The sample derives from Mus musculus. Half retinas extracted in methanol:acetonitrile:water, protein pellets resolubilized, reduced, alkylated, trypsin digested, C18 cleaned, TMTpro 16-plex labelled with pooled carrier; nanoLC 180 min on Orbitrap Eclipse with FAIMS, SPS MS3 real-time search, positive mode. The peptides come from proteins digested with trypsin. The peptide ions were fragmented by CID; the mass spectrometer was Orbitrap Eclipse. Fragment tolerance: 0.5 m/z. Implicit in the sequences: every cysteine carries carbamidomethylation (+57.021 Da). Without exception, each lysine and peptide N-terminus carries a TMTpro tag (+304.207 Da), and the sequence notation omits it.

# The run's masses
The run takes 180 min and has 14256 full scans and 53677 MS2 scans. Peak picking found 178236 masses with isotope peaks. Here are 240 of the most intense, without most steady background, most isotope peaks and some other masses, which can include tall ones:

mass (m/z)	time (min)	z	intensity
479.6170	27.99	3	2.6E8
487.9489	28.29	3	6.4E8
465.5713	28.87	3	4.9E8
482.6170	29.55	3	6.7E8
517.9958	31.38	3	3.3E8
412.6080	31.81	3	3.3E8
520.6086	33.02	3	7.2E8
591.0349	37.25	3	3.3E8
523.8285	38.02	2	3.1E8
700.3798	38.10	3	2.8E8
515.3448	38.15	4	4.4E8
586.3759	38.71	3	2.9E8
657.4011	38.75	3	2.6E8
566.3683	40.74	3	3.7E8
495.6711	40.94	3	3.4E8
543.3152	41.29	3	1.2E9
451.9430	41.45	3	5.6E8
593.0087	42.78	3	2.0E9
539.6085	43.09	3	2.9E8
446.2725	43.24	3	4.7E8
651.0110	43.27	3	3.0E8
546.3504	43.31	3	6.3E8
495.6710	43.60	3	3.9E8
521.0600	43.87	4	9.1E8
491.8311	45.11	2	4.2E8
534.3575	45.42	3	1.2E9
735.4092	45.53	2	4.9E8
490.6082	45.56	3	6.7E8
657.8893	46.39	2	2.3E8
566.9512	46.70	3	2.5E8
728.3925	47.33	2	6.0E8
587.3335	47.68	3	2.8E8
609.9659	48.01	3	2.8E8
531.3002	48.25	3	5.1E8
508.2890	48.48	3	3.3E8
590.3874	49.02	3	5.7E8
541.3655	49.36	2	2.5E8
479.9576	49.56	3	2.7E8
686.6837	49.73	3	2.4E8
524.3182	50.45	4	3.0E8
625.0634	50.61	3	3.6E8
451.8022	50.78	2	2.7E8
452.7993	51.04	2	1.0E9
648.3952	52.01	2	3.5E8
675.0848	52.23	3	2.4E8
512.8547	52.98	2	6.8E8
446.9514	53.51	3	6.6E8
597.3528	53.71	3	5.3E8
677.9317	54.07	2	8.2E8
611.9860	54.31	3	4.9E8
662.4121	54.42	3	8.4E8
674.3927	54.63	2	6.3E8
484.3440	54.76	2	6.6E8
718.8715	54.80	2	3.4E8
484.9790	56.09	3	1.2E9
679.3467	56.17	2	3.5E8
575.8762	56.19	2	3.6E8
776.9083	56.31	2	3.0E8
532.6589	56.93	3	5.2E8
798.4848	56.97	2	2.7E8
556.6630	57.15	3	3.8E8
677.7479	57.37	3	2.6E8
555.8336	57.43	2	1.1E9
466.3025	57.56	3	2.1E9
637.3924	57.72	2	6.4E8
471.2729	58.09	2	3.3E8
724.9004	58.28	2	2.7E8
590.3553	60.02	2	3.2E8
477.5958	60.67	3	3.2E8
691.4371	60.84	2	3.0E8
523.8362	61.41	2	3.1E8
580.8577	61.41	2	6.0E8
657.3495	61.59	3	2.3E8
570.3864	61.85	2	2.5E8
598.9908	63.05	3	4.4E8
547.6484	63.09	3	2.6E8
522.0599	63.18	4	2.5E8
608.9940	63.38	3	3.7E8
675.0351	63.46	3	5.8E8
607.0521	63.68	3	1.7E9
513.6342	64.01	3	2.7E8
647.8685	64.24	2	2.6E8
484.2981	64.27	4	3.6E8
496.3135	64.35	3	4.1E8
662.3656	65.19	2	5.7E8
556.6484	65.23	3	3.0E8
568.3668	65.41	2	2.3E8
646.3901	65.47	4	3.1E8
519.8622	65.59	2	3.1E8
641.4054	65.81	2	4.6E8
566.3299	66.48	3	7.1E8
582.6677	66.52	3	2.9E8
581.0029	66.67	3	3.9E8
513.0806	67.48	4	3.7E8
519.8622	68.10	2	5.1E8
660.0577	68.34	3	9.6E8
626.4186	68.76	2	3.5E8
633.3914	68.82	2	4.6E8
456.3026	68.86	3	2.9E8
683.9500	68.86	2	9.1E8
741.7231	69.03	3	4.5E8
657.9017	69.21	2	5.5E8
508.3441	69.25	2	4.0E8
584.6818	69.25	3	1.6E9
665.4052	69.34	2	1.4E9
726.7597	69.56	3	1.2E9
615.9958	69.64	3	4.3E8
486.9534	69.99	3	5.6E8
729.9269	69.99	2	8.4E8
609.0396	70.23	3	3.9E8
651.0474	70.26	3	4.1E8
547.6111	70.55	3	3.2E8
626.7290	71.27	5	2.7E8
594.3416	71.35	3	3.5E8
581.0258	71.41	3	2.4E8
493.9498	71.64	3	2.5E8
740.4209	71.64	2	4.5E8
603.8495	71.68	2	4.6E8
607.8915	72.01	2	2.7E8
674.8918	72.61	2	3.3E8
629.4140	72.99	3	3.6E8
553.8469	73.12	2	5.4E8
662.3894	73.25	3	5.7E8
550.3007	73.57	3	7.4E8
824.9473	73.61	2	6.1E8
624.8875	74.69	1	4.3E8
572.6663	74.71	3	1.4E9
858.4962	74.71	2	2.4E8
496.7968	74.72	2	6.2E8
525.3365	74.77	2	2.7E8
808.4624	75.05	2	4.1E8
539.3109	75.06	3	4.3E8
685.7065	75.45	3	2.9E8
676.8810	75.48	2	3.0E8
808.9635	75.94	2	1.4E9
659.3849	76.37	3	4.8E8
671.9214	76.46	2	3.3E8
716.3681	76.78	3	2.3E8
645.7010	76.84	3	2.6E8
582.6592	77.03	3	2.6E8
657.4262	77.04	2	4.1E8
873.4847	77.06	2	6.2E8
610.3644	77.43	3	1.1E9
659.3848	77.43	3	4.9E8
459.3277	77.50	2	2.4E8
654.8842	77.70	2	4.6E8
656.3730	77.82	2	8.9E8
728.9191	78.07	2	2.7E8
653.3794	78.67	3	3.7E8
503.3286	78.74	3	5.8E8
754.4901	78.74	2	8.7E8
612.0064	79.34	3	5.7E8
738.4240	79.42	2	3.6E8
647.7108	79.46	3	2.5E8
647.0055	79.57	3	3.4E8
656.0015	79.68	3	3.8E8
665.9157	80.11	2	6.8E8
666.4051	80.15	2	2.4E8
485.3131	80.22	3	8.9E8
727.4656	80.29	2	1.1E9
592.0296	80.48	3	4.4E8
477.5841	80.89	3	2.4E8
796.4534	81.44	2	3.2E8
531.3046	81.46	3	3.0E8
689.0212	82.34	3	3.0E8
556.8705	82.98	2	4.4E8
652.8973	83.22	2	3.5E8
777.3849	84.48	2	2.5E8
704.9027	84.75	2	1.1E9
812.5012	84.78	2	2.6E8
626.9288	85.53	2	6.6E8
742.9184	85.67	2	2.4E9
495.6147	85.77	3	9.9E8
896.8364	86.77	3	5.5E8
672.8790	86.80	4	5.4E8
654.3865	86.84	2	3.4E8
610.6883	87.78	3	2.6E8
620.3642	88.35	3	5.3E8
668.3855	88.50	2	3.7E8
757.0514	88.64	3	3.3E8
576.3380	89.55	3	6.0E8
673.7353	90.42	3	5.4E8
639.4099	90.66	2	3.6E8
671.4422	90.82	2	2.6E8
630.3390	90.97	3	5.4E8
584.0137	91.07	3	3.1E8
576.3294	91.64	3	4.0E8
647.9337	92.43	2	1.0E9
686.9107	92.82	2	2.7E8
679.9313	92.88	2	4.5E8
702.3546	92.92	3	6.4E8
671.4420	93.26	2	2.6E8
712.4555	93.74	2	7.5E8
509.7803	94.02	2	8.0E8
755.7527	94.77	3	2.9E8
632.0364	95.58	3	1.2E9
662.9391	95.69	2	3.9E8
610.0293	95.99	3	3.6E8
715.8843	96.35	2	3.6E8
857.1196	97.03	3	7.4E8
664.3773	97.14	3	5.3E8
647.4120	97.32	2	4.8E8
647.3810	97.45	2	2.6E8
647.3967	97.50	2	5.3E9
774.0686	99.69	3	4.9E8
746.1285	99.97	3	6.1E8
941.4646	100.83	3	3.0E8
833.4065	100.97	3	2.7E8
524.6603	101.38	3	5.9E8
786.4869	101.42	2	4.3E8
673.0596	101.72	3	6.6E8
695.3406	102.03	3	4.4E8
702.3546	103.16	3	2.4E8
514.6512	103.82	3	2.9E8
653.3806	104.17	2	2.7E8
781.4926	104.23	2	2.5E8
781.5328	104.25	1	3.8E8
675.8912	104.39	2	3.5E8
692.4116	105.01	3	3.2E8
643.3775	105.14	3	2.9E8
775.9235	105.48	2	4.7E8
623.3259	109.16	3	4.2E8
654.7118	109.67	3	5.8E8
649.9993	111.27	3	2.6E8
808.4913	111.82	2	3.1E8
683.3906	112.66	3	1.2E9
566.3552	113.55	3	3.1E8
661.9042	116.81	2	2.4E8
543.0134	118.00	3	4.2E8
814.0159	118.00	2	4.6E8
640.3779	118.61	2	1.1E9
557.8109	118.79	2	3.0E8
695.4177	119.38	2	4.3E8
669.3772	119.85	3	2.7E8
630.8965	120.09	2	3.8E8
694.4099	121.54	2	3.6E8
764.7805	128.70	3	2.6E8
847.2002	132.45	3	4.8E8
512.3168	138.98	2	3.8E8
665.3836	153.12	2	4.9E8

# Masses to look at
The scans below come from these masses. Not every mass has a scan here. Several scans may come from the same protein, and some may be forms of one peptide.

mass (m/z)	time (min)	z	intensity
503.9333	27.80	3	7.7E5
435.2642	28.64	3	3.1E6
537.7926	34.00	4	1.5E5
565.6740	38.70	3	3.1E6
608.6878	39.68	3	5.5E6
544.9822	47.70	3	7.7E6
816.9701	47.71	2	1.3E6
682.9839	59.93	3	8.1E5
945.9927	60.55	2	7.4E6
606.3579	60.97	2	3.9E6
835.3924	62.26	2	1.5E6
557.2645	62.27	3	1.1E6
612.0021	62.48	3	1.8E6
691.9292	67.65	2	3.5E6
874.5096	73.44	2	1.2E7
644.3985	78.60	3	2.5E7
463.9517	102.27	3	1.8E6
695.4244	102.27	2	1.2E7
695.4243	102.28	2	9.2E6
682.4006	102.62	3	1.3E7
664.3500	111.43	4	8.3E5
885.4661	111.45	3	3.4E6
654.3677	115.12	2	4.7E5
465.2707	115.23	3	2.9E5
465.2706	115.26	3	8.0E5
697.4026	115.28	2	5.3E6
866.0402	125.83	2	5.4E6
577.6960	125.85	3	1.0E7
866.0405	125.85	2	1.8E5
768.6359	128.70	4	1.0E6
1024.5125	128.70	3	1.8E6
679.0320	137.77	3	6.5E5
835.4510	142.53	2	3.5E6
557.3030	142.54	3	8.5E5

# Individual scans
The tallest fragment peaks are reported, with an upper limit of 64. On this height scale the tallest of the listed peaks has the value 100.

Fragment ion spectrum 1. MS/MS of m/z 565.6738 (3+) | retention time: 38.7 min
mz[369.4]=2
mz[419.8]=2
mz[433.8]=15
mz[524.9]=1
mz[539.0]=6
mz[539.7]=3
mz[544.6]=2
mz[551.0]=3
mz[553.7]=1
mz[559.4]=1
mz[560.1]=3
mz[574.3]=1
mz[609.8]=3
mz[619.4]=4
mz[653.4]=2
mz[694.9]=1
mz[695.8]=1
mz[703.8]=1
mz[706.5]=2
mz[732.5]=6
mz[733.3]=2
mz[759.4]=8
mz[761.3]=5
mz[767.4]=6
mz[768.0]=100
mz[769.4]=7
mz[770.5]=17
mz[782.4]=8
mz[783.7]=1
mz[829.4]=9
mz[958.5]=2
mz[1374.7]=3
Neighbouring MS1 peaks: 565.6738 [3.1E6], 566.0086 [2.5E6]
Matches: {"KEPIAASTNR": 0.99}
From: Spectrin alpha chain, non-erythrocytic 1 (Sptan1, P16546)
Peaks accounted for:
y6: 619.4
y7: 732.5
y8: 829.4
y9: 958.5
b2(2+): 433.8
b4(2+): 539.0
b6(2+): 609.8
b9(2+): 761.3
precursor-H2O(3+): 560.1
y7+i: 733.3

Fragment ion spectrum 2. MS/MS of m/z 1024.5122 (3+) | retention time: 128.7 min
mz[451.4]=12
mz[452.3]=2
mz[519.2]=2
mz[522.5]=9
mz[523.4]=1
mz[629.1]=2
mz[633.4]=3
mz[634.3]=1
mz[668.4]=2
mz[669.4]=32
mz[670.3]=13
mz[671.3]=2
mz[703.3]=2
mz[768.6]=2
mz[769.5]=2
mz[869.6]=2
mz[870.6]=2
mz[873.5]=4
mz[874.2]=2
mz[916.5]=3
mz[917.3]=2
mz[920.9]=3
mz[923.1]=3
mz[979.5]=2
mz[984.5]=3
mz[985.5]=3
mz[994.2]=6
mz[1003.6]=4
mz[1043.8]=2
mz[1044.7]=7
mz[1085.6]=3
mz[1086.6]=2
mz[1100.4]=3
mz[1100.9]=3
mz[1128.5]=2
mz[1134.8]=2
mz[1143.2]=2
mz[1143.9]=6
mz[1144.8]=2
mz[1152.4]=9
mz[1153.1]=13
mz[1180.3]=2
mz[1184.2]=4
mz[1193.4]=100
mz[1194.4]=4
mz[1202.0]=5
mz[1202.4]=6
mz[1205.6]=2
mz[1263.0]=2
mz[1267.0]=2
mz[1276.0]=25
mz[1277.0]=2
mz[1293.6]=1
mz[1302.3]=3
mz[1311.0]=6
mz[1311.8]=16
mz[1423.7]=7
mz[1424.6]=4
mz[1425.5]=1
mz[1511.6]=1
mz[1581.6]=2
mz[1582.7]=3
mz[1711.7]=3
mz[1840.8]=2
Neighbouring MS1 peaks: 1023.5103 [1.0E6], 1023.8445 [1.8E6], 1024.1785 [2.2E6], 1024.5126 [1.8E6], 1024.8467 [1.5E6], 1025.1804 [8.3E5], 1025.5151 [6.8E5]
Matches: {"TINPWSDSSMSAEEFTDTVFAK": 0.99}
From: Guanylyl cyclase-activating protein 1 (Guca1a, P43081)
Peaks accounted for:
y1: 451.4
y2: 522.5
y3: 669.4
y4: 768.6
y5: 869.6
y6: 984.5
y7: 1085.6
b2: 519.2
b3: 633.4
b5: 916.5
b6: 1003.6
b8: 1205.6
b10: 1423.7
b12: 1581.6
b15(2+): 994.2
b16(2+): 1044.7
b18(2+): 1152.4
b20(2+): 1276.0
b21(2+): 1311.0
b19-H2O(2+): 1193.4
b21-H2O(2+): 1302.3
y1+i: 452.3
y2+i: 523.4
b3+i: 634.3
y3+i: 670.3
y5+i: 870.6
b5+i: 917.3
y7+i: 1086.6
b10+i: 1424.6

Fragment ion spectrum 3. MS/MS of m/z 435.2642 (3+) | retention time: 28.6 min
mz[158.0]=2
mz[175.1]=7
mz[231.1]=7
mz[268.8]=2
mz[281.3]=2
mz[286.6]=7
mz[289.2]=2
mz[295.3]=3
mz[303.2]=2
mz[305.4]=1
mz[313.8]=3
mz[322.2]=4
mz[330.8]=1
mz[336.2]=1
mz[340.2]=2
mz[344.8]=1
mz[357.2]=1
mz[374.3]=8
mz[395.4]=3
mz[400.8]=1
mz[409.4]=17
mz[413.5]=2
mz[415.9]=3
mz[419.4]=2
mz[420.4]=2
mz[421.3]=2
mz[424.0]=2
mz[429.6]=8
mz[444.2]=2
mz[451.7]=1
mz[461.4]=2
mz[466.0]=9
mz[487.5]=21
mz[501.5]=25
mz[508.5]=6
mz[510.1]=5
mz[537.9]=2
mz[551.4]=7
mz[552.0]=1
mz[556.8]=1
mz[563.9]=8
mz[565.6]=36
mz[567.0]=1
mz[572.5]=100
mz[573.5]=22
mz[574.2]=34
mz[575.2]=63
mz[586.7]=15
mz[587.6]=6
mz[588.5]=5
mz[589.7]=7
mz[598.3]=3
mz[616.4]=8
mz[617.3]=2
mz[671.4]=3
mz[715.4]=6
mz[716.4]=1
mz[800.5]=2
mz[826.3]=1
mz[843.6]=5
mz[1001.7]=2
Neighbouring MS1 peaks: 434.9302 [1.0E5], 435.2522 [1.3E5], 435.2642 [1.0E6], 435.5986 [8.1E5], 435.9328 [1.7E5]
Matches: {"RQVEIAQR": 0.99}
From: Argininosuccinate synthase (Ass1, P16460)
Peaks accounted for:
y1: 175.1
y2: 303.2
y3: 374.3
y4: 487.5
y5: 616.4
y6: 715.4
y7: 843.6
b1: 461.4
b2(2+): 295.3
b4(2+): 409.4
b5(2+): 466.0
b6: 1001.7
b6(2+): 501.5
b7(2+): 565.6
b2-NH3: 572.5
b3-NH3: 671.4
b4-NH3: 800.5
precursor-H2O(3+): 429.6
b2-NH3+i: 573.5
y5+i: 617.3
y6+i: 716.4

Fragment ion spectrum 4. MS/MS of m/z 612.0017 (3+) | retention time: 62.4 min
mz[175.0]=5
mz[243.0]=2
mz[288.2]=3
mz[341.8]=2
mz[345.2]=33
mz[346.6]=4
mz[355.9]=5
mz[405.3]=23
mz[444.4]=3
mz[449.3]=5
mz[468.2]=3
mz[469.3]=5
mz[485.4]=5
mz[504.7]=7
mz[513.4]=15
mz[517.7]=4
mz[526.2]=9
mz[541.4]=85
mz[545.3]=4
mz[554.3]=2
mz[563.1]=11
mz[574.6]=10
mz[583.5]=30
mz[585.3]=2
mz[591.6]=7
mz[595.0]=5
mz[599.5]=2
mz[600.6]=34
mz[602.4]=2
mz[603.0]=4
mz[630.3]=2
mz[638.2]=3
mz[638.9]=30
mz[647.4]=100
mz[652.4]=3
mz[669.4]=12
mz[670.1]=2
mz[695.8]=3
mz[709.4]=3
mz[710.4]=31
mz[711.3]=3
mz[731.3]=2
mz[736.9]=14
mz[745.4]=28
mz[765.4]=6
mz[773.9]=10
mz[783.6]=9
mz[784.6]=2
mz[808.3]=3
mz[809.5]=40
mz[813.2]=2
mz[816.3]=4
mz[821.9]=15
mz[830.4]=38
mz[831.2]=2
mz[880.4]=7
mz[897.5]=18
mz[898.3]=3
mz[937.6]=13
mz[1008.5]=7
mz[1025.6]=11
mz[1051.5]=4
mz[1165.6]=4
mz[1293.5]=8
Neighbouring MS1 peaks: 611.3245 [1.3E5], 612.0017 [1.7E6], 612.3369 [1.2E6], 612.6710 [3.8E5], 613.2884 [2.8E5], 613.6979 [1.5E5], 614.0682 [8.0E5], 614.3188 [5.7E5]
Matches: {"GGGSFVQNNQPVGLR": 0.99}
From: Kinesin-1 heavy chain (Kif5b, Q61768)
Peaks accounted for:
y1: 175.0
y2: 288.2
y3: 345.2
y4: 444.4
y5: 541.4
y6: 669.4
y7: 783.6
y8: 897.5
y8(2+): 449.3
y9: 1025.6
y9(2+): 513.4
y10(2+): 563.1
y14(2+): 736.9
b5: 710.4
b6: 809.5
b6(2+): 405.3
b7: 937.6
b7(2+): 469.3
b8: 1051.5
b8(2+): 526.2
b9: 1165.6
b9(2+): 583.5
b10: 1293.5
b10(2+): 647.4
b11(2+): 695.8
b12(2+): 745.4
b13(2+): 773.9
b14(2+): 830.4
y6-NH3: 652.4
y9-NH3: 1008.5
b4-H2O: 545.3
b9-H2O(2+): 574.6
b14-H2O(2+) or b14-NH3(2+): 821.9
b5+i: 711.3
y7+i: 784.6

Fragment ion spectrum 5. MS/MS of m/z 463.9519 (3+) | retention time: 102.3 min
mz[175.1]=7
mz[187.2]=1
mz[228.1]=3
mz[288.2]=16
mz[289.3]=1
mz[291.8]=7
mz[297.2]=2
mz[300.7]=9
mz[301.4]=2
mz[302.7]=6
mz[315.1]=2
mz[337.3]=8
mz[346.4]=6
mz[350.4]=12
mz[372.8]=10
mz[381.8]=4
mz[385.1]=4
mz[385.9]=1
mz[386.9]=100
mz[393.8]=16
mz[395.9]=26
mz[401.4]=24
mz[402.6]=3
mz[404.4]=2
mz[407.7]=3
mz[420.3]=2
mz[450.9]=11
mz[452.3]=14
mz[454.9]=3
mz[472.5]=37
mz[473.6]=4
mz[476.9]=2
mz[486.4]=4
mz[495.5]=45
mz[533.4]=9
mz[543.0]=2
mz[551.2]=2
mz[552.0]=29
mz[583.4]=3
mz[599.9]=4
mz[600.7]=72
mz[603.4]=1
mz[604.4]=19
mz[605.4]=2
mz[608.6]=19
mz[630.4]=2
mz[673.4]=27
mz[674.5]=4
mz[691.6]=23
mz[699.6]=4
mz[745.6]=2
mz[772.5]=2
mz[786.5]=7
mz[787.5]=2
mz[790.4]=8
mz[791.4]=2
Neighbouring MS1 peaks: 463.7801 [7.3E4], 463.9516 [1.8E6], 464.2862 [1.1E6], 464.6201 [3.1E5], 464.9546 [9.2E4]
Matches: {"DLASVQALLR": 0.99}
From: Spectrin alpha chain, non-erythrocytic 1 (Sptan1, P16546)
Peaks accounted for:
y1: 175.1
y2: 288.2
y3: 401.4
y4: 472.5
y5: 600.7
y5(2+): 300.7
y6: 699.6
y6(2+): 350.4
y7: 786.5
y7(2+): 393.8
b1: 420.3
b2: 533.4
b3: 604.4
b4: 691.6
b5: 790.4
b5(2+): 395.9
b7(2+): 495.5
b8(2+): 552.0
b9(2+): 608.6
b4-H2O: 673.4
b5-H2O: 772.5
b5-H2O(2+): 386.9
b6-H2O(2+): 450.9
y3+i: 402.6
y4+i: 473.6
b3+i: 605.4
b4-H2O+i: 674.5
y7+i: 787.5
b5+i: 791.4

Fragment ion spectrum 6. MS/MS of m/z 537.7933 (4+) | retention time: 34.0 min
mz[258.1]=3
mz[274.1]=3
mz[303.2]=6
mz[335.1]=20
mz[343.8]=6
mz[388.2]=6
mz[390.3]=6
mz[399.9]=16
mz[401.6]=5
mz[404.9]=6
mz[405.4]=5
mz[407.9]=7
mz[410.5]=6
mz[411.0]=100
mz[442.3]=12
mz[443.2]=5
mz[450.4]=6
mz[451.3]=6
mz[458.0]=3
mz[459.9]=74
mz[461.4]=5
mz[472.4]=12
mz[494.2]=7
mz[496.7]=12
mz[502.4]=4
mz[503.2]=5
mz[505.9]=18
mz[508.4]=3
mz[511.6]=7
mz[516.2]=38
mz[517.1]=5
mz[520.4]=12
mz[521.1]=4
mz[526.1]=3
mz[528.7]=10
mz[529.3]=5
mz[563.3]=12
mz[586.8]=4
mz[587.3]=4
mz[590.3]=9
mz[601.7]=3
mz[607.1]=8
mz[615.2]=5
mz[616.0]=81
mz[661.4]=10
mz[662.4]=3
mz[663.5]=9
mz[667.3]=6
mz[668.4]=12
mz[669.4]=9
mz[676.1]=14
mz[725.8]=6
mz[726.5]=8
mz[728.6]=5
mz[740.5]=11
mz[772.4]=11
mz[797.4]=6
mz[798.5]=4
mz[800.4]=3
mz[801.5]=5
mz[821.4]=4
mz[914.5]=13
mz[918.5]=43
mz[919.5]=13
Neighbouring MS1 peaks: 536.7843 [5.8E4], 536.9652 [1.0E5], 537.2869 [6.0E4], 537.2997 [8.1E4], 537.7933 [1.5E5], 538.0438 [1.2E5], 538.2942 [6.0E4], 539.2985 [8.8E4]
Matches: {"HLNEKPCAEAGSAR": 0.99}
From: Transmembrane protein 41B (Tmem41b, Q8K1A5)
Peaks accounted for:
y4: 390.3
y5: 461.4
y6: 590.3
y7: 661.4
y8: 821.4
y8(2+): 411.0
y9: 918.5
y9(2+): 459.9
y10(2+): 676.1
y11(2+): 740.5
b1: 442.3
b4(2+): 399.9
b5(2+): 616.0
b7(3+): 496.7
b8(3+): 520.4
y7+i: 662.4
y9+i: 919.5

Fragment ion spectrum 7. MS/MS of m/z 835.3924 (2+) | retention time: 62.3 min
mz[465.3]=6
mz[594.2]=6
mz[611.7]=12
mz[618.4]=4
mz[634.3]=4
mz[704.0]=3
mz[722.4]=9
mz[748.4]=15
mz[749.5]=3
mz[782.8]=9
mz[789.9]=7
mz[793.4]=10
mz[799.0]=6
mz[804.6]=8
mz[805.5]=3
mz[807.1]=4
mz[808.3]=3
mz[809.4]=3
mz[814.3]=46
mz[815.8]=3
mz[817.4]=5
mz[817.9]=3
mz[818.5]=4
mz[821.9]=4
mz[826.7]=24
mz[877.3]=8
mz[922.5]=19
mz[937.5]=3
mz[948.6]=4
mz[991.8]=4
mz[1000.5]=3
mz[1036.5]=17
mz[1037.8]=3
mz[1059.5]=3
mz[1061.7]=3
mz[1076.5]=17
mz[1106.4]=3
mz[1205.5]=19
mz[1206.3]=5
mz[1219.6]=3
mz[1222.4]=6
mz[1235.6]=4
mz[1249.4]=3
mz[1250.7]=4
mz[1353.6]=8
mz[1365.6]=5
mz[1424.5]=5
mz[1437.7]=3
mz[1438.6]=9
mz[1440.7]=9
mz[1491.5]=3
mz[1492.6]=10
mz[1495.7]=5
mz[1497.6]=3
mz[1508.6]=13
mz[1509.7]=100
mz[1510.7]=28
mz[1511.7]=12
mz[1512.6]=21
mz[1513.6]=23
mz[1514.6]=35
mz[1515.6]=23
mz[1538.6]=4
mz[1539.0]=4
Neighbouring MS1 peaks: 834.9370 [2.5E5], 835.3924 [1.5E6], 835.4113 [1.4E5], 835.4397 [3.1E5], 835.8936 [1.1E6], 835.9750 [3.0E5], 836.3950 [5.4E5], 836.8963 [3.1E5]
Matches: {"CEQAENWMAAR": 0.99}
From: Spectrin alpha chain, non-erythrocytic 1 (Sptan1, P16546)
Peaks accounted for:
y5: 634.3
y6: 748.4
y7: 877.3
y8: 948.6
y9: 1076.5
y10: 1205.5
b1: 465.3
b3: 722.4
b4: 793.4
b5: 922.5
b6: 1036.5
b8: 1353.6
b9: 1424.5
b10: 1495.7
y9-NH3: 1059.5
precursor-H2O(2+): 826.7
y6+i: 749.5

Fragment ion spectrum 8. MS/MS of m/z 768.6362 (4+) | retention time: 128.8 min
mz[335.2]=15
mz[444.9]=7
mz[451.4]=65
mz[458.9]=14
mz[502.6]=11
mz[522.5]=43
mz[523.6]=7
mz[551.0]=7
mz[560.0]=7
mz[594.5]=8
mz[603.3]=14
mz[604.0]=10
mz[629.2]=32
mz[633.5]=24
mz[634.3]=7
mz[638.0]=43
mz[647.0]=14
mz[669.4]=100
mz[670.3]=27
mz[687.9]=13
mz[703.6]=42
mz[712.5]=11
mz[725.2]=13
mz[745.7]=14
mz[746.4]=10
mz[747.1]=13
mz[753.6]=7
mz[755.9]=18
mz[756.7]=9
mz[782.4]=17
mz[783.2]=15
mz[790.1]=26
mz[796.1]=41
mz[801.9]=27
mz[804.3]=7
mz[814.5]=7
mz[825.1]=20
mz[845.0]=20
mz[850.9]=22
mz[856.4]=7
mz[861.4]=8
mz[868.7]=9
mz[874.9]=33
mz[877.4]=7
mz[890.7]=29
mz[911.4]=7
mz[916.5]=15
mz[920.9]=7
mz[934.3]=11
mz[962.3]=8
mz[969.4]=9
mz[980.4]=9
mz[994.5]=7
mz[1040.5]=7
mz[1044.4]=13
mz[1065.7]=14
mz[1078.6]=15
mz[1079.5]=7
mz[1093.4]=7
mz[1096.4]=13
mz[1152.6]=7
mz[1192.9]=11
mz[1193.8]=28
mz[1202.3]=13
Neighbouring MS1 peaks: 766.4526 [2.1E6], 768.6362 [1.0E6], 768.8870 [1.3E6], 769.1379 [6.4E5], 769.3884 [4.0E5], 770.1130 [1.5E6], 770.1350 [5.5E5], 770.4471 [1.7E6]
The same neutral mass as scan 2, at another charge and at about the same time. The peaks in common include scan 2's b3, b5, b18(2+), y1, y2 and y3.
Matches: {"TINPWSDSSMSAEEFTDTVFAK": 0.90}
From: Guanylyl cyclase-activating protein 1 (Guca1a, P43081)
Peaks accounted for:
y1: 451.4
y2: 522.5
y3: 669.4
y12(2+): 825.1
y13(2+): 890.7
y14(2+): 934.3
y17(2+): 1078.6
b3: 633.5
b5: 916.5
b11(2+): 755.9
b18(2+): 1152.6
b19(2+): 1202.3
b11-H2O(2+): 747.1
b12-H2O(2+): 782.4
b14-H2O(2+): 911.4
b4-H2O or b10(2+): 712.5
y2+i: 523.6
b3+i: 634.3
y3+i: 670.3

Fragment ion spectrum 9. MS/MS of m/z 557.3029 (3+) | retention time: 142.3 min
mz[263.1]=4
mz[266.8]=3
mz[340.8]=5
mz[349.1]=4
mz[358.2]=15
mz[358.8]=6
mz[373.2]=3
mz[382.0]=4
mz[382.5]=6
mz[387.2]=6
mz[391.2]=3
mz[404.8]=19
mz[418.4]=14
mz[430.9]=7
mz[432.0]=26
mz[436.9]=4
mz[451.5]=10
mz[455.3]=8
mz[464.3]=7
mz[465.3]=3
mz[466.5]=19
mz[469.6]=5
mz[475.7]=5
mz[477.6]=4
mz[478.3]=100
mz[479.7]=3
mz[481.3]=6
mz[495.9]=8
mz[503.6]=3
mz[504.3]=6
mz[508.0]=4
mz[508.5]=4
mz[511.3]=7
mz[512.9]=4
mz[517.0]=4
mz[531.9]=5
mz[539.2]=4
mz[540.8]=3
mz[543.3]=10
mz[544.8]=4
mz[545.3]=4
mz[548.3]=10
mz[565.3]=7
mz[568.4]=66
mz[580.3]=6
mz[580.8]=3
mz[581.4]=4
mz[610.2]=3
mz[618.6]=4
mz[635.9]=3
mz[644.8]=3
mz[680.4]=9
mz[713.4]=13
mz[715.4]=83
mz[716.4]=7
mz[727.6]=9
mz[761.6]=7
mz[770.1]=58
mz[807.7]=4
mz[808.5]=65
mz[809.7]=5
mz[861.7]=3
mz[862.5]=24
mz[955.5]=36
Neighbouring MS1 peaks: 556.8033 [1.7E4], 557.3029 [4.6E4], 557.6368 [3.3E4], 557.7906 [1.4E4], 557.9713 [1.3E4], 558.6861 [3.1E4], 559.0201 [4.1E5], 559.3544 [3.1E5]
Matches: {"LFDQFFGEHLL": 0.99}
From: Alpha-crystallin B chain (Cryab, P23927)
Peaks accounted for:
y4: 511.3
y5: 568.4
y6: 715.4
y6(2+): 358.2
y7: 862.5
y7(2+): 432.0
y8(2+): 495.9
b1: 418.4
b2: 565.3
b3: 680.4
b4: 808.5
b4(2+): 404.8
b5: 955.5
b5(2+): 478.3
b7(2+): 580.3
b9(2+): 713.4
b10(2+): 770.1
y6+i: 716.4
b4+i: 809.7

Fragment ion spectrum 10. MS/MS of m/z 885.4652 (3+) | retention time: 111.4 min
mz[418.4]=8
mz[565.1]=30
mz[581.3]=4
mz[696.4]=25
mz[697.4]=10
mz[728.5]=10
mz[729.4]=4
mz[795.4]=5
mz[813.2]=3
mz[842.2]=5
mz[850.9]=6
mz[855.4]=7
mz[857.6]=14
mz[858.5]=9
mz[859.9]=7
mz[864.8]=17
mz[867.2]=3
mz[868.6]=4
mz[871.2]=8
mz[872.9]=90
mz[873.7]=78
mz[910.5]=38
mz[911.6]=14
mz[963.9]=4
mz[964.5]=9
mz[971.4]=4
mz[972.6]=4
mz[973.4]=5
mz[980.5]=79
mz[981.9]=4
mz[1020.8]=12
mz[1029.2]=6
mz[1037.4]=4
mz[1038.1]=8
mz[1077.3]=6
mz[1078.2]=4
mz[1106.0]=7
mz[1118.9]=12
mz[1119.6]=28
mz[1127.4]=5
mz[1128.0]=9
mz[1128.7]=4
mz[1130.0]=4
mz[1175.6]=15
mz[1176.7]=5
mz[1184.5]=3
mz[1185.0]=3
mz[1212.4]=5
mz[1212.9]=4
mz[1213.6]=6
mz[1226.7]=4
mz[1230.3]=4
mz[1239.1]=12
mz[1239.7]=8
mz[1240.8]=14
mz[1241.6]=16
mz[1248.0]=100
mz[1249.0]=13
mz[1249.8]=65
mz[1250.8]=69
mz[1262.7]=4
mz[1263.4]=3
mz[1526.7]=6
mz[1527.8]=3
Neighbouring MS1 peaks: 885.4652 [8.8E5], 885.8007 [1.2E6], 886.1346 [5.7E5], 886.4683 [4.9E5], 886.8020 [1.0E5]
Matches: {"LYDVDGNGCIDRDELLTIIR": 0.99}
From: Guanylyl cyclase-activating protein 1 (Guca1a, P43081)
Peaks accounted for:
y6: 728.5
y7: 857.6
y8: 972.6
y9(2+): 565.1
y15(2+): 872.9
y17(2+): 980.5
b1: 418.4
b2: 581.3
b3: 696.4
b4: 795.4
b5: 910.5
b11: 1526.7
b12(2+): 842.2
b15(2+): 1020.8
b16(2+): 1077.3
b17(2+): 1128.0
b19(2+): 1240.8
y10-NH3: 1226.7
y19(2+) or b17-H2O(2+): 1118.9
b18-H2O(2+) or b18-NH3(2+): 1175.6
b3+i: 697.4
y6+i: 729.4
y7+i: 858.5
b5+i: 911.6
b11+i: 1527.8

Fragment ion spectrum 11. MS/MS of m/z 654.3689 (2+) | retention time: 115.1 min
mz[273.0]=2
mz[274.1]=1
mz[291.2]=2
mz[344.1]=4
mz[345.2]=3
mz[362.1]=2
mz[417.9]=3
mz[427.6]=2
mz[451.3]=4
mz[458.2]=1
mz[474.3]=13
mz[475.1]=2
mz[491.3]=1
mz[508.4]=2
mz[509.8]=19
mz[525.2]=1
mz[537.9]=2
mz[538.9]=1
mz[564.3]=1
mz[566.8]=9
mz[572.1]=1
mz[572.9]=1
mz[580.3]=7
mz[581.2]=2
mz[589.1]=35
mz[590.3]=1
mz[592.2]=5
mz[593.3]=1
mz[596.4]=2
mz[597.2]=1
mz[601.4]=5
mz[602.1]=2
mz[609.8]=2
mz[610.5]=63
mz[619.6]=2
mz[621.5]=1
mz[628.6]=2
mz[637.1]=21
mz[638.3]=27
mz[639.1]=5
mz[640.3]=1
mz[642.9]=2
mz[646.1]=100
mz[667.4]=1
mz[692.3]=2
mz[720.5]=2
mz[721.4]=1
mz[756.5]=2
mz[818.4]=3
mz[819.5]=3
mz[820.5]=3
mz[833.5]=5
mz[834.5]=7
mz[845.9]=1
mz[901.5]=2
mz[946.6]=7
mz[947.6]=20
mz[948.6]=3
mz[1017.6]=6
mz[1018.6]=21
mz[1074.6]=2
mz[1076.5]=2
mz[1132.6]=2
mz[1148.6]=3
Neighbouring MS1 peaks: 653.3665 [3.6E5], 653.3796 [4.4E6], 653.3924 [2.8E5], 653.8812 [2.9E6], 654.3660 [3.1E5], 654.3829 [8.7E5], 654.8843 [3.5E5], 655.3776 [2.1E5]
Matches: {"WTQLLANSA": 0.90}
From: Spectrin alpha chain, non-erythrocytic 1 (Sptan1, P16546)
Peaks accounted for:
b2: 592.2
b3: 720.5
b4: 833.5
b5: 946.6
b6: 1017.6
y3-H2O: 273.0
y4-H2O: 344.1
b2+i: 593.3
b3+i: 721.4

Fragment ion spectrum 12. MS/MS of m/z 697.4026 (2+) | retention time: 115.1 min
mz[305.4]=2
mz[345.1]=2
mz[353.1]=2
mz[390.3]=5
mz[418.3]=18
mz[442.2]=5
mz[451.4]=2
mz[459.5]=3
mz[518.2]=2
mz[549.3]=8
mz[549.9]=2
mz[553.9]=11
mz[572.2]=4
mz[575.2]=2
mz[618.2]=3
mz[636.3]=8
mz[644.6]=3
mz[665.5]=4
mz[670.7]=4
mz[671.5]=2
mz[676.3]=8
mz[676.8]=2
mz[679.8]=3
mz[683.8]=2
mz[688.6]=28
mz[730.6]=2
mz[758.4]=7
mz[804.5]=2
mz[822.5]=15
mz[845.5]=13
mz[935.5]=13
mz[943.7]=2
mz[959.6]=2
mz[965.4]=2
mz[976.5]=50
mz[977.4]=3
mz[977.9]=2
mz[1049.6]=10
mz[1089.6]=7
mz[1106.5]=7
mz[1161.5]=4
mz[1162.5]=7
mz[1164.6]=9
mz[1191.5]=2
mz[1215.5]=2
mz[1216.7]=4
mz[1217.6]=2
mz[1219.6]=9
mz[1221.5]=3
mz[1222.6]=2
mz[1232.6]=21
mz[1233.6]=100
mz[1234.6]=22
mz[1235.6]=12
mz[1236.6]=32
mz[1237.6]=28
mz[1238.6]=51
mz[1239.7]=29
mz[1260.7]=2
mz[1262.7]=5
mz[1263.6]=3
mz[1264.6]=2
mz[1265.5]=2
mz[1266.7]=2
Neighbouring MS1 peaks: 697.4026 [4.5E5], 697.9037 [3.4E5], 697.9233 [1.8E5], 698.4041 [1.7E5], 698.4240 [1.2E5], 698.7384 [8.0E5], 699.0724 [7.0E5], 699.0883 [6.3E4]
Matches: {"LMSWINGIR": 0.99}
From: Spectrin alpha chain, non-erythrocytic 1 (Sptan1, P16546)
Peaks accounted for:
y3: 345.1
y6: 758.4
y7: 845.5
y8: 976.5
b1: 418.3
b2: 549.3
b3: 636.3
b4: 822.5
b5: 935.5
b6: 1049.6
b7: 1106.5
b8: 1219.6
y4-NH3: 442.2
b3-H2O: 618.2
b4-H2O: 804.5
b7-NH3: 1089.6
a1: 390.3
precursor-H2O(2+): 688.6
y8+i: 977.4

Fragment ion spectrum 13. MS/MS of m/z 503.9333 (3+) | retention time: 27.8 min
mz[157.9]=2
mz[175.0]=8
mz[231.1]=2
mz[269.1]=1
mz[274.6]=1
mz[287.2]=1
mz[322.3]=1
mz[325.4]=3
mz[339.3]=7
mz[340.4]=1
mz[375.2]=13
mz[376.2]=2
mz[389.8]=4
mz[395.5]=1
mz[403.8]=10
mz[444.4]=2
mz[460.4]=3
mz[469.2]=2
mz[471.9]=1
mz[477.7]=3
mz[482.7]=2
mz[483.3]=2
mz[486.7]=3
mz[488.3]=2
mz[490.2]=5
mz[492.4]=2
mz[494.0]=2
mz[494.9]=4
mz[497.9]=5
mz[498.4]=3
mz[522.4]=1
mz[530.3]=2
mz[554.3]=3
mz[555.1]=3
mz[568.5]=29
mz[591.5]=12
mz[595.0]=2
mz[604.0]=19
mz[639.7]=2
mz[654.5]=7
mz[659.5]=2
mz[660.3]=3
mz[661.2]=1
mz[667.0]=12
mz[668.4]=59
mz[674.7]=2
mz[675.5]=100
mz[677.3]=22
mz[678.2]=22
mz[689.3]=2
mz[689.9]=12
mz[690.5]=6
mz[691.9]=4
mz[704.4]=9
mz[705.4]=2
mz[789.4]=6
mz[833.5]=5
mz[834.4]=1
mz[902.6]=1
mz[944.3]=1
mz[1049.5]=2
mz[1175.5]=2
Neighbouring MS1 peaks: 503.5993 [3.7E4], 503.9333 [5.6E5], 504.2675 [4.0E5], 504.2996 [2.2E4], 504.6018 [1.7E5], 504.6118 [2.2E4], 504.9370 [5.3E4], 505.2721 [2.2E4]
Matches: {"RSEELSEAER": 0.99}
From: Cytoglobin (Cygb, Q9CX80)
Peaks accounted for:
y1: 175.0
y3: 375.2
y5: 591.5
y6: 704.4
y7: 833.5
y9: 1049.5
b1(2+): 231.1
b3: 677.3
b3(2+): 339.3
b4(2+): 403.8
b5(2+): 460.4
b7(2+): 568.5
b8(2+): 604.0
b9(2+): 668.4
b4-NH3: 789.4
b6-H2O(2+): 494.9
y3+i: 376.2
y6+i: 705.4
y7+i: 834.4

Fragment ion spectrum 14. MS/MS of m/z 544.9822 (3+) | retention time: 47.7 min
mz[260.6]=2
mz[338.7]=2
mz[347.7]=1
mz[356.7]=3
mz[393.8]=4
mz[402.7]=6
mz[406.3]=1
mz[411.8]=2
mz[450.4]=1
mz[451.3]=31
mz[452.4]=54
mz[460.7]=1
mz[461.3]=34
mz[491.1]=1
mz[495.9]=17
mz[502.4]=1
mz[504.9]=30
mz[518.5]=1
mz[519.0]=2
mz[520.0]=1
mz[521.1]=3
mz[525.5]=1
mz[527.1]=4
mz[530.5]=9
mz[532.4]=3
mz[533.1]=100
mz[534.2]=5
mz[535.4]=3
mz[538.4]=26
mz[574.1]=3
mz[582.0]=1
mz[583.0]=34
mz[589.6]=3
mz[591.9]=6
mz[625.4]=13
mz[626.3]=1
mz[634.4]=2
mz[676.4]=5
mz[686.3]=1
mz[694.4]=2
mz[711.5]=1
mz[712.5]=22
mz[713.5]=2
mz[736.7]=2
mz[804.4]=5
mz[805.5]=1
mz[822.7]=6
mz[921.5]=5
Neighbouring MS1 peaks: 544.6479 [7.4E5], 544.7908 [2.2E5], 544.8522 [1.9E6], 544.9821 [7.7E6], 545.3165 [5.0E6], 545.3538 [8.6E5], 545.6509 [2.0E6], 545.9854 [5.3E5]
Matches: {"TEVSTVSSSK": 0.99}
From: Short-wave-sensitive opsin 1 (Opn1sw, P51491)
Peaks accounted for:
y1: 451.3
y2: 538.4
y3: 625.4
y4: 712.5
y4(2+): 356.7
b2: 535.4
b6: 921.5
b6(2+): 461.3
b7(2+): 504.9
b9(2+): 591.9
y4-H2O: 694.4
b5-H2O(2+): 402.7
b6-H2O(2+): 452.4
b7-H2O(2+): 495.9
b9-H2O(2+): 583.0
y3+i: 626.3
y4+i: 713.5

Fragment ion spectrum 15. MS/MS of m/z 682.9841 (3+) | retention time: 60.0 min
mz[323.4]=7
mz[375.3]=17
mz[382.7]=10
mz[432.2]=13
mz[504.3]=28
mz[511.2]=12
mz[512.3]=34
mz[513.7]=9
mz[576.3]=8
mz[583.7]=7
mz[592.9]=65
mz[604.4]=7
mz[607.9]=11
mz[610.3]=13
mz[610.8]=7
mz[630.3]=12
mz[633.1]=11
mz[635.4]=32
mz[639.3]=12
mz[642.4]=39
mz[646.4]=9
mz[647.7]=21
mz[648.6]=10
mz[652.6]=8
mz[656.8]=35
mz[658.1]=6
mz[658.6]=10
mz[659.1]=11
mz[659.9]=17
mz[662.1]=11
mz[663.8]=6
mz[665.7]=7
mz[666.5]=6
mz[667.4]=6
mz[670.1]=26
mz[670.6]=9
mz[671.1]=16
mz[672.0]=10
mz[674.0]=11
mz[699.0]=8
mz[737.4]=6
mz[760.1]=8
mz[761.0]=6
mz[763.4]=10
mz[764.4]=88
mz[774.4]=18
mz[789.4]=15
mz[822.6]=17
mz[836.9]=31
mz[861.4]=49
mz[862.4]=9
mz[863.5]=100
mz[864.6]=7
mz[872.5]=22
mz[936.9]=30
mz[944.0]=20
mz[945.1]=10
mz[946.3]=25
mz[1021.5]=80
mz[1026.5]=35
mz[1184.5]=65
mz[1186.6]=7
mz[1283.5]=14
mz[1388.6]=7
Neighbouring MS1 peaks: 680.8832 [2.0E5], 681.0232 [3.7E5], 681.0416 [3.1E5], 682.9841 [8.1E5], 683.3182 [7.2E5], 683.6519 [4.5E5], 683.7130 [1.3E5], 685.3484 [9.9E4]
Matches: {"AQMEVYCSDFHAER": 0.99}
From: Optineurin (Optn, Q8K3K8)
Peaks accounted for:
y3: 375.3
y4: 512.3
y6: 774.4
y7: 861.4
y8: 1021.5
y8(2+): 511.2
y9: 1184.5
y9(2+): 592.9
y10: 1283.5
y10(2+): 642.4
b2: 504.3
b3: 635.4
b4: 764.4
b4(2+): 382.7
b5: 863.5
b5(2+): 432.2
b6: 1026.5
b7: 1186.6
b9: 1388.6
b12(2+): 872.5
b13(2+): 936.9
y9-H2O(2+): 583.7
y12-H2O(2+): 763.4
y7+i: 862.4
b5+i: 864.6

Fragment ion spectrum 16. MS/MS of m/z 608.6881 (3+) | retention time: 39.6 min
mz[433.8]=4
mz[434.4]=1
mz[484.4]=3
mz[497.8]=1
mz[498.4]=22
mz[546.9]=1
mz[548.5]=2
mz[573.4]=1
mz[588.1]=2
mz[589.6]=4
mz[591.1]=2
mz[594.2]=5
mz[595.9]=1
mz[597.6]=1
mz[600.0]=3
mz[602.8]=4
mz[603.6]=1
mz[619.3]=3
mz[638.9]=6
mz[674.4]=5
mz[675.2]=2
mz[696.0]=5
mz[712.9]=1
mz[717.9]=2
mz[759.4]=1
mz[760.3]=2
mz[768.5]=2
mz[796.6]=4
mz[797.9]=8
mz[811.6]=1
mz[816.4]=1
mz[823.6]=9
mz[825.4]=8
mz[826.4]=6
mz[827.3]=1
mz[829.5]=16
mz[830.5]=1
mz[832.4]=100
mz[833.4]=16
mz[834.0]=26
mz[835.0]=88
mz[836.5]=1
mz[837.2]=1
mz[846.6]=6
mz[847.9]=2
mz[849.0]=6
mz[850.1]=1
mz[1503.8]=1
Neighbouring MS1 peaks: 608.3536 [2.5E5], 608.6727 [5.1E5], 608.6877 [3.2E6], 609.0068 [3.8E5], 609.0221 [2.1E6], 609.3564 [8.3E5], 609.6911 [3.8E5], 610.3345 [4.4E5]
Relative to scan 1, this peptide measures about 129.04 Da heavier. The peaks in common include that scan's y6 and y8. Moved by the same mass, divided by the ion's charge: that scan's b2(2+) to 498.4 (b3(2+) here), b6(2+) to 674.4 (b7(2+) here), b9(2+) to 825.4 (b10(2+) here).
Matches: {"EKEPIAASTNR": 0.99}
From: Spectrin alpha chain, non-erythrocytic 1 (Sptan1, P16546)
Peaks accounted for:
y6: 619.3
y8: 829.5
y10(2+): 696.0
b2(2+): 433.8
b3(2+): 498.4
b6(2+): 638.9
b7(2+): 674.4
b10(2+): 825.4
precursor-H2O(3+): 602.8
y8+i: 830.5

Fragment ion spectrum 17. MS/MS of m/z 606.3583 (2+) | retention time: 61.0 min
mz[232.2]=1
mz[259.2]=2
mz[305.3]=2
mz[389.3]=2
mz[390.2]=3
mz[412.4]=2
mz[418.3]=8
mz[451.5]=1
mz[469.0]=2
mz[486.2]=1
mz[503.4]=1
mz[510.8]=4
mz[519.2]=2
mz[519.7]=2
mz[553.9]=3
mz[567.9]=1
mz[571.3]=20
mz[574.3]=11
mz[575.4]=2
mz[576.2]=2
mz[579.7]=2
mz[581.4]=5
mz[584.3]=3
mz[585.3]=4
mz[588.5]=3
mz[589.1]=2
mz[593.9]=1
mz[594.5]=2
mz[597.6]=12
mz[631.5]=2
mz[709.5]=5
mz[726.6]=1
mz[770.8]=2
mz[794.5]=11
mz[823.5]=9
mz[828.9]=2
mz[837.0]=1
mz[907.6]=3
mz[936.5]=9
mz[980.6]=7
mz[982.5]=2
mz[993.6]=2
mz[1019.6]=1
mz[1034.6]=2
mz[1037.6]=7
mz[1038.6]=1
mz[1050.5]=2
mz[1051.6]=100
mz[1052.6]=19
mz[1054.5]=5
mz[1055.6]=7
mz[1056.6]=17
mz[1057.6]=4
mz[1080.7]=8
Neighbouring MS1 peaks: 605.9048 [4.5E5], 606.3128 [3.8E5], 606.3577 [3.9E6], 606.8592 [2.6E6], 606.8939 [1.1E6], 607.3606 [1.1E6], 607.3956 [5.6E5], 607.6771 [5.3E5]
Matches: {"LYQNLTR": 0.99}
From: Spectrin alpha chain, non-erythrocytic 1 (Sptan1, P16546)
Peaks accounted for:
y5: 631.5
y6: 794.5
b1: 418.3
b2: 581.4
b3: 709.5
b4: 823.5
b5: 936.5
b6: 1037.6
a1: 390.2
precursor-H2O(2+): 597.6
b6+i: 1038.6

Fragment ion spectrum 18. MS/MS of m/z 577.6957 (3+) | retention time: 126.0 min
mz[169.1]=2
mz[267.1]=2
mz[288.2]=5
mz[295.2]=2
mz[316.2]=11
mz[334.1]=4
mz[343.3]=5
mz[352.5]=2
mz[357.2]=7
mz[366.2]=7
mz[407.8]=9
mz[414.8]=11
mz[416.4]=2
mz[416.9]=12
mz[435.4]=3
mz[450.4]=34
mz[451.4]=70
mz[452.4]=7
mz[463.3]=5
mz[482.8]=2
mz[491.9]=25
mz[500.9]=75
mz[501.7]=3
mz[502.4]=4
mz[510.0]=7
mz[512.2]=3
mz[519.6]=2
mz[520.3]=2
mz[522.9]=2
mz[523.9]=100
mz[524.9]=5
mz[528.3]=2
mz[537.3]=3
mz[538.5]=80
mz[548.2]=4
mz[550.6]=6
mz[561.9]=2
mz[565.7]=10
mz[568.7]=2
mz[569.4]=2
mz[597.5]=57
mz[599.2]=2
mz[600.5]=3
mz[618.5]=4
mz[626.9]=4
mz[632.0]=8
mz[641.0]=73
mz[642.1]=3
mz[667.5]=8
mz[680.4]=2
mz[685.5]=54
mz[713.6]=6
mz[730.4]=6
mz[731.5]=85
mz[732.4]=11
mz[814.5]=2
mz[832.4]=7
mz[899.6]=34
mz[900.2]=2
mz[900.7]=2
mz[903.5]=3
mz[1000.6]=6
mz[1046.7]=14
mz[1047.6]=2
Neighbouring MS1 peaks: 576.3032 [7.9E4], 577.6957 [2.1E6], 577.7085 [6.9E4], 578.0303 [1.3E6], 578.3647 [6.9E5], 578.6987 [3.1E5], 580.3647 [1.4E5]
Matches: {"LVTIPAFFSK": 0.99}
From: Short-wave-sensitive opsin 1 (Opn1sw, P51491)
Peaks accounted for:
y1: 451.4
y2: 538.5
y3: 685.5
y3(2+): 343.3
y4: 832.4
y4(2+): 416.9
y5: 903.5
y6: 1000.6
y6(2+): 500.9
b3: 618.5
b4: 731.5
b5(2+): 414.8
b6: 899.6
b6(2+): 450.4
b7: 1046.7
b7(2+): 523.9
b8(2+): 597.5
b9(2+): 641.0
y3-H2O: 667.5
y4-H2O: 814.5
y6-H2O(2+): 491.9
b3-H2O: 600.5
b4-H2O: 713.6
b4+i: 732.4
b7+i: 1047.6

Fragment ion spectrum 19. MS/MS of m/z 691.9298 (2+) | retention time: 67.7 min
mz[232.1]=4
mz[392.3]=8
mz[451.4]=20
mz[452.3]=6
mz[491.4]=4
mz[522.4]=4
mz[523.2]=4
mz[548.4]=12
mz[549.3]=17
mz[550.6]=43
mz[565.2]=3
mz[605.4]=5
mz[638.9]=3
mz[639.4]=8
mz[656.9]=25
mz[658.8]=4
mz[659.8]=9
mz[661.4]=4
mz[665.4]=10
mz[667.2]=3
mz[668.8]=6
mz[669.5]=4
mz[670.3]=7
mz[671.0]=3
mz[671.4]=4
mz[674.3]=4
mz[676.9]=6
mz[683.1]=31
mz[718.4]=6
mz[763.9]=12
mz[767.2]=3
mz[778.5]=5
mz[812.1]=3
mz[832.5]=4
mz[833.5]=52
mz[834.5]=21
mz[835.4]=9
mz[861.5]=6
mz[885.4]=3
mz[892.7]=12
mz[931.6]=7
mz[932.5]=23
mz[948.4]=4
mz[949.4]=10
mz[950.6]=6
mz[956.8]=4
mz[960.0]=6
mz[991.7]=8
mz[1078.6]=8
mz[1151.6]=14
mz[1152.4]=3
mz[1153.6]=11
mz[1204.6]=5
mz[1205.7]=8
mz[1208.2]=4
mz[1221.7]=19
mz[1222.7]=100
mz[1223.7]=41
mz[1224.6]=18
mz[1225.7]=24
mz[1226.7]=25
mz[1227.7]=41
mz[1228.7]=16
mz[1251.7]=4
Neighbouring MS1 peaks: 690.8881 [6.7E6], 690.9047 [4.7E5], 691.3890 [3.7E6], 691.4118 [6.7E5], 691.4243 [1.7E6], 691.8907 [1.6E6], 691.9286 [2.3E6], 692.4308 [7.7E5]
Matches: {"SVNLDVK": 0.99}
From: Alpha-crystallin B chain (Cryab, P23927)
Peaks accounted for:
y1: 451.4
y2: 550.6
y3: 665.4
y4: 778.5
y5: 892.7
y6: 991.7
b1: 392.3
b2: 491.4
b3: 605.4
b4: 718.4
b5: 833.5
b6: 932.5
precursor-H2O(2+): 683.1
y1+i: 452.3
b5+i: 834.5

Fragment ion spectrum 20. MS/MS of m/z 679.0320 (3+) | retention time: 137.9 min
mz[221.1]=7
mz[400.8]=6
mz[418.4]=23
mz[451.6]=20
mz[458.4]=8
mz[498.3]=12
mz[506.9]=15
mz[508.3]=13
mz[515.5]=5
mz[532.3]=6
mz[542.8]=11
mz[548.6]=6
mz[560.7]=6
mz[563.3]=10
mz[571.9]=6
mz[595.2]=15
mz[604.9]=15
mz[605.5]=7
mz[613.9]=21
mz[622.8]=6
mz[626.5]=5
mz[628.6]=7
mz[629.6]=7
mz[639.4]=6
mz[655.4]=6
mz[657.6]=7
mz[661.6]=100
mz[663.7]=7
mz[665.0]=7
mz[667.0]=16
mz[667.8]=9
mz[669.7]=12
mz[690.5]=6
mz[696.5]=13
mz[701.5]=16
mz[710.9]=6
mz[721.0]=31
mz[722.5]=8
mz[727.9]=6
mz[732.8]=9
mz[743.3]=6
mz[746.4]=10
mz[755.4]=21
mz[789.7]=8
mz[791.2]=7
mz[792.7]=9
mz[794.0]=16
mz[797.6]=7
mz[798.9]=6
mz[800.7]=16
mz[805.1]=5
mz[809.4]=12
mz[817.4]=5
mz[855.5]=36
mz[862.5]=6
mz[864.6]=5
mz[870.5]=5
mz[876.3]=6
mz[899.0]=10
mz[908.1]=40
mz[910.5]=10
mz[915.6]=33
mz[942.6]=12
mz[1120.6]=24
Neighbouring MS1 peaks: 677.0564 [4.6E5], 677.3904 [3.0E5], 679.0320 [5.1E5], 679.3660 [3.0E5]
Matches: {"IPADVDPLTITSSLSSD": 0.99}
From: Alpha-crystallin B chain (Cryab, P23927)
Peaks accounted for:
y2: 221.1
y5: 508.3
y6: 595.2
y8: 809.4
y9: 910.5
y11: 1120.6
b1: 418.4
b2: 515.5
b4: 701.5
b6: 915.6
b7(2+): 506.9
b8(2+): 563.3
b9(2+): 613.9
b11(2+): 721.0
b14(2+): 864.6
b15(2+): 908.1
b9-H2O(2+): 604.9
b10-H2O(2+): 661.6
b12-H2O(2+): 755.4
b14-H2O(2+): 855.5
b15-H2O(2+): 899.0
b16-H2O(2+): 942.6

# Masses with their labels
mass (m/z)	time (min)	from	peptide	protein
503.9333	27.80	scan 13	RSEELSEAER	Cygb
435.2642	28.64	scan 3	RQVEIAQR	Ass1
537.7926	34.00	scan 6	HLNEKPCAEAGSAR	Tmem41b
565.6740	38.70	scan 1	KEPIAASTNR	Sptan1
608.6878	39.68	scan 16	EKEPIAASTNR	Sptan1
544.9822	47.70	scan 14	TEVSTVSSSK	Opn1sw
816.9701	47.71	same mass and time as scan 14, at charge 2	TEVSTVSSSK	Opn1sw
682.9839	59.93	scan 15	AQMEVYCSDFHAER	Optn
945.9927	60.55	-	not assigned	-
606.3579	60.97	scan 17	LYQNLTR	Sptan1
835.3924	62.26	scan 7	CEQAENWMAAR	Sptan1
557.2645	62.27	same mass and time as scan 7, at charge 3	CEQAENWMAAR	Sptan1
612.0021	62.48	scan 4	GGGSFVQNNQPVGLR	Kif5b
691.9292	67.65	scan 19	SVNLDVK	Cryab
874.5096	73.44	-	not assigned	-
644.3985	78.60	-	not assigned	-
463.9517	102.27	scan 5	DLASVQALLR	Sptan1
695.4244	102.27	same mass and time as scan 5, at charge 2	DLASVQALLR	Sptan1
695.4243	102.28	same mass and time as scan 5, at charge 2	DLASVQALLR	Sptan1
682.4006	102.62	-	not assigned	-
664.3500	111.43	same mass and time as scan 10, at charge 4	LYDVDGNGCIDRDELLTIIR	Guca1a
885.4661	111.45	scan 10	LYDVDGNGCIDRDELLTIIR	Guca1a
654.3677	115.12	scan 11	WTQLLANSA	Sptan1
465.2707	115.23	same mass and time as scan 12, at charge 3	LMSWINGIR	Sptan1
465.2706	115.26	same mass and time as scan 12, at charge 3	LMSWINGIR	Sptan1
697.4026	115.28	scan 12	LMSWINGIR	Sptan1
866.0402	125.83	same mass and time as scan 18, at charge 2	LVTIPAFFSK	Opn1sw
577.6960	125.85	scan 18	LVTIPAFFSK	Opn1sw
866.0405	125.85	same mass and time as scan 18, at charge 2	LVTIPAFFSK	Opn1sw
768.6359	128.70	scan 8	TINPWSDSSMSAEEFTDTVFAK	Guca1a
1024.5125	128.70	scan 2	TINPWSDSSMSAEEFTDTVFAK	Guca1a
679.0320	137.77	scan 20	IPADVDPLTITSSLSSD	Cryab
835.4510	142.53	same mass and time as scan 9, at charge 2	LFDQFFGEHLL	Cryab
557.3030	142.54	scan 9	LFDQFFGEHLL	Cryab

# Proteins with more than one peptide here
- Scans 1, 5, 7, 11, 12, 16 and 17: 7 peptides of Spectrin alpha chain, non-erythrocytic 1 (Sptan1, P16546). These scans cover residues 286-295, 802-812, 1351-1359, 1454-1464, 2065-2073 and 2429-2435 of its 2472 residues.
- Scans 2, 8 and 10: 2 peptides of Guanylyl cyclase-activating protein 1 (Guca1a, P43081). These scans cover residues 98-117 and 121-142 of its 202 residues.
- Scans 9, 19 and 20: 3 peptides of Alpha-crystallin B chain (Cryab, P23927). These scans cover residues 23-33, 76-82 and 124-140 of its 175 residues.
- Scans 14 and 18: 2 peptides of Short-wave-sensitive opsin 1 (Opn1sw, P51491). These scans cover residues 282-291 and 333-342 of its 346 residues.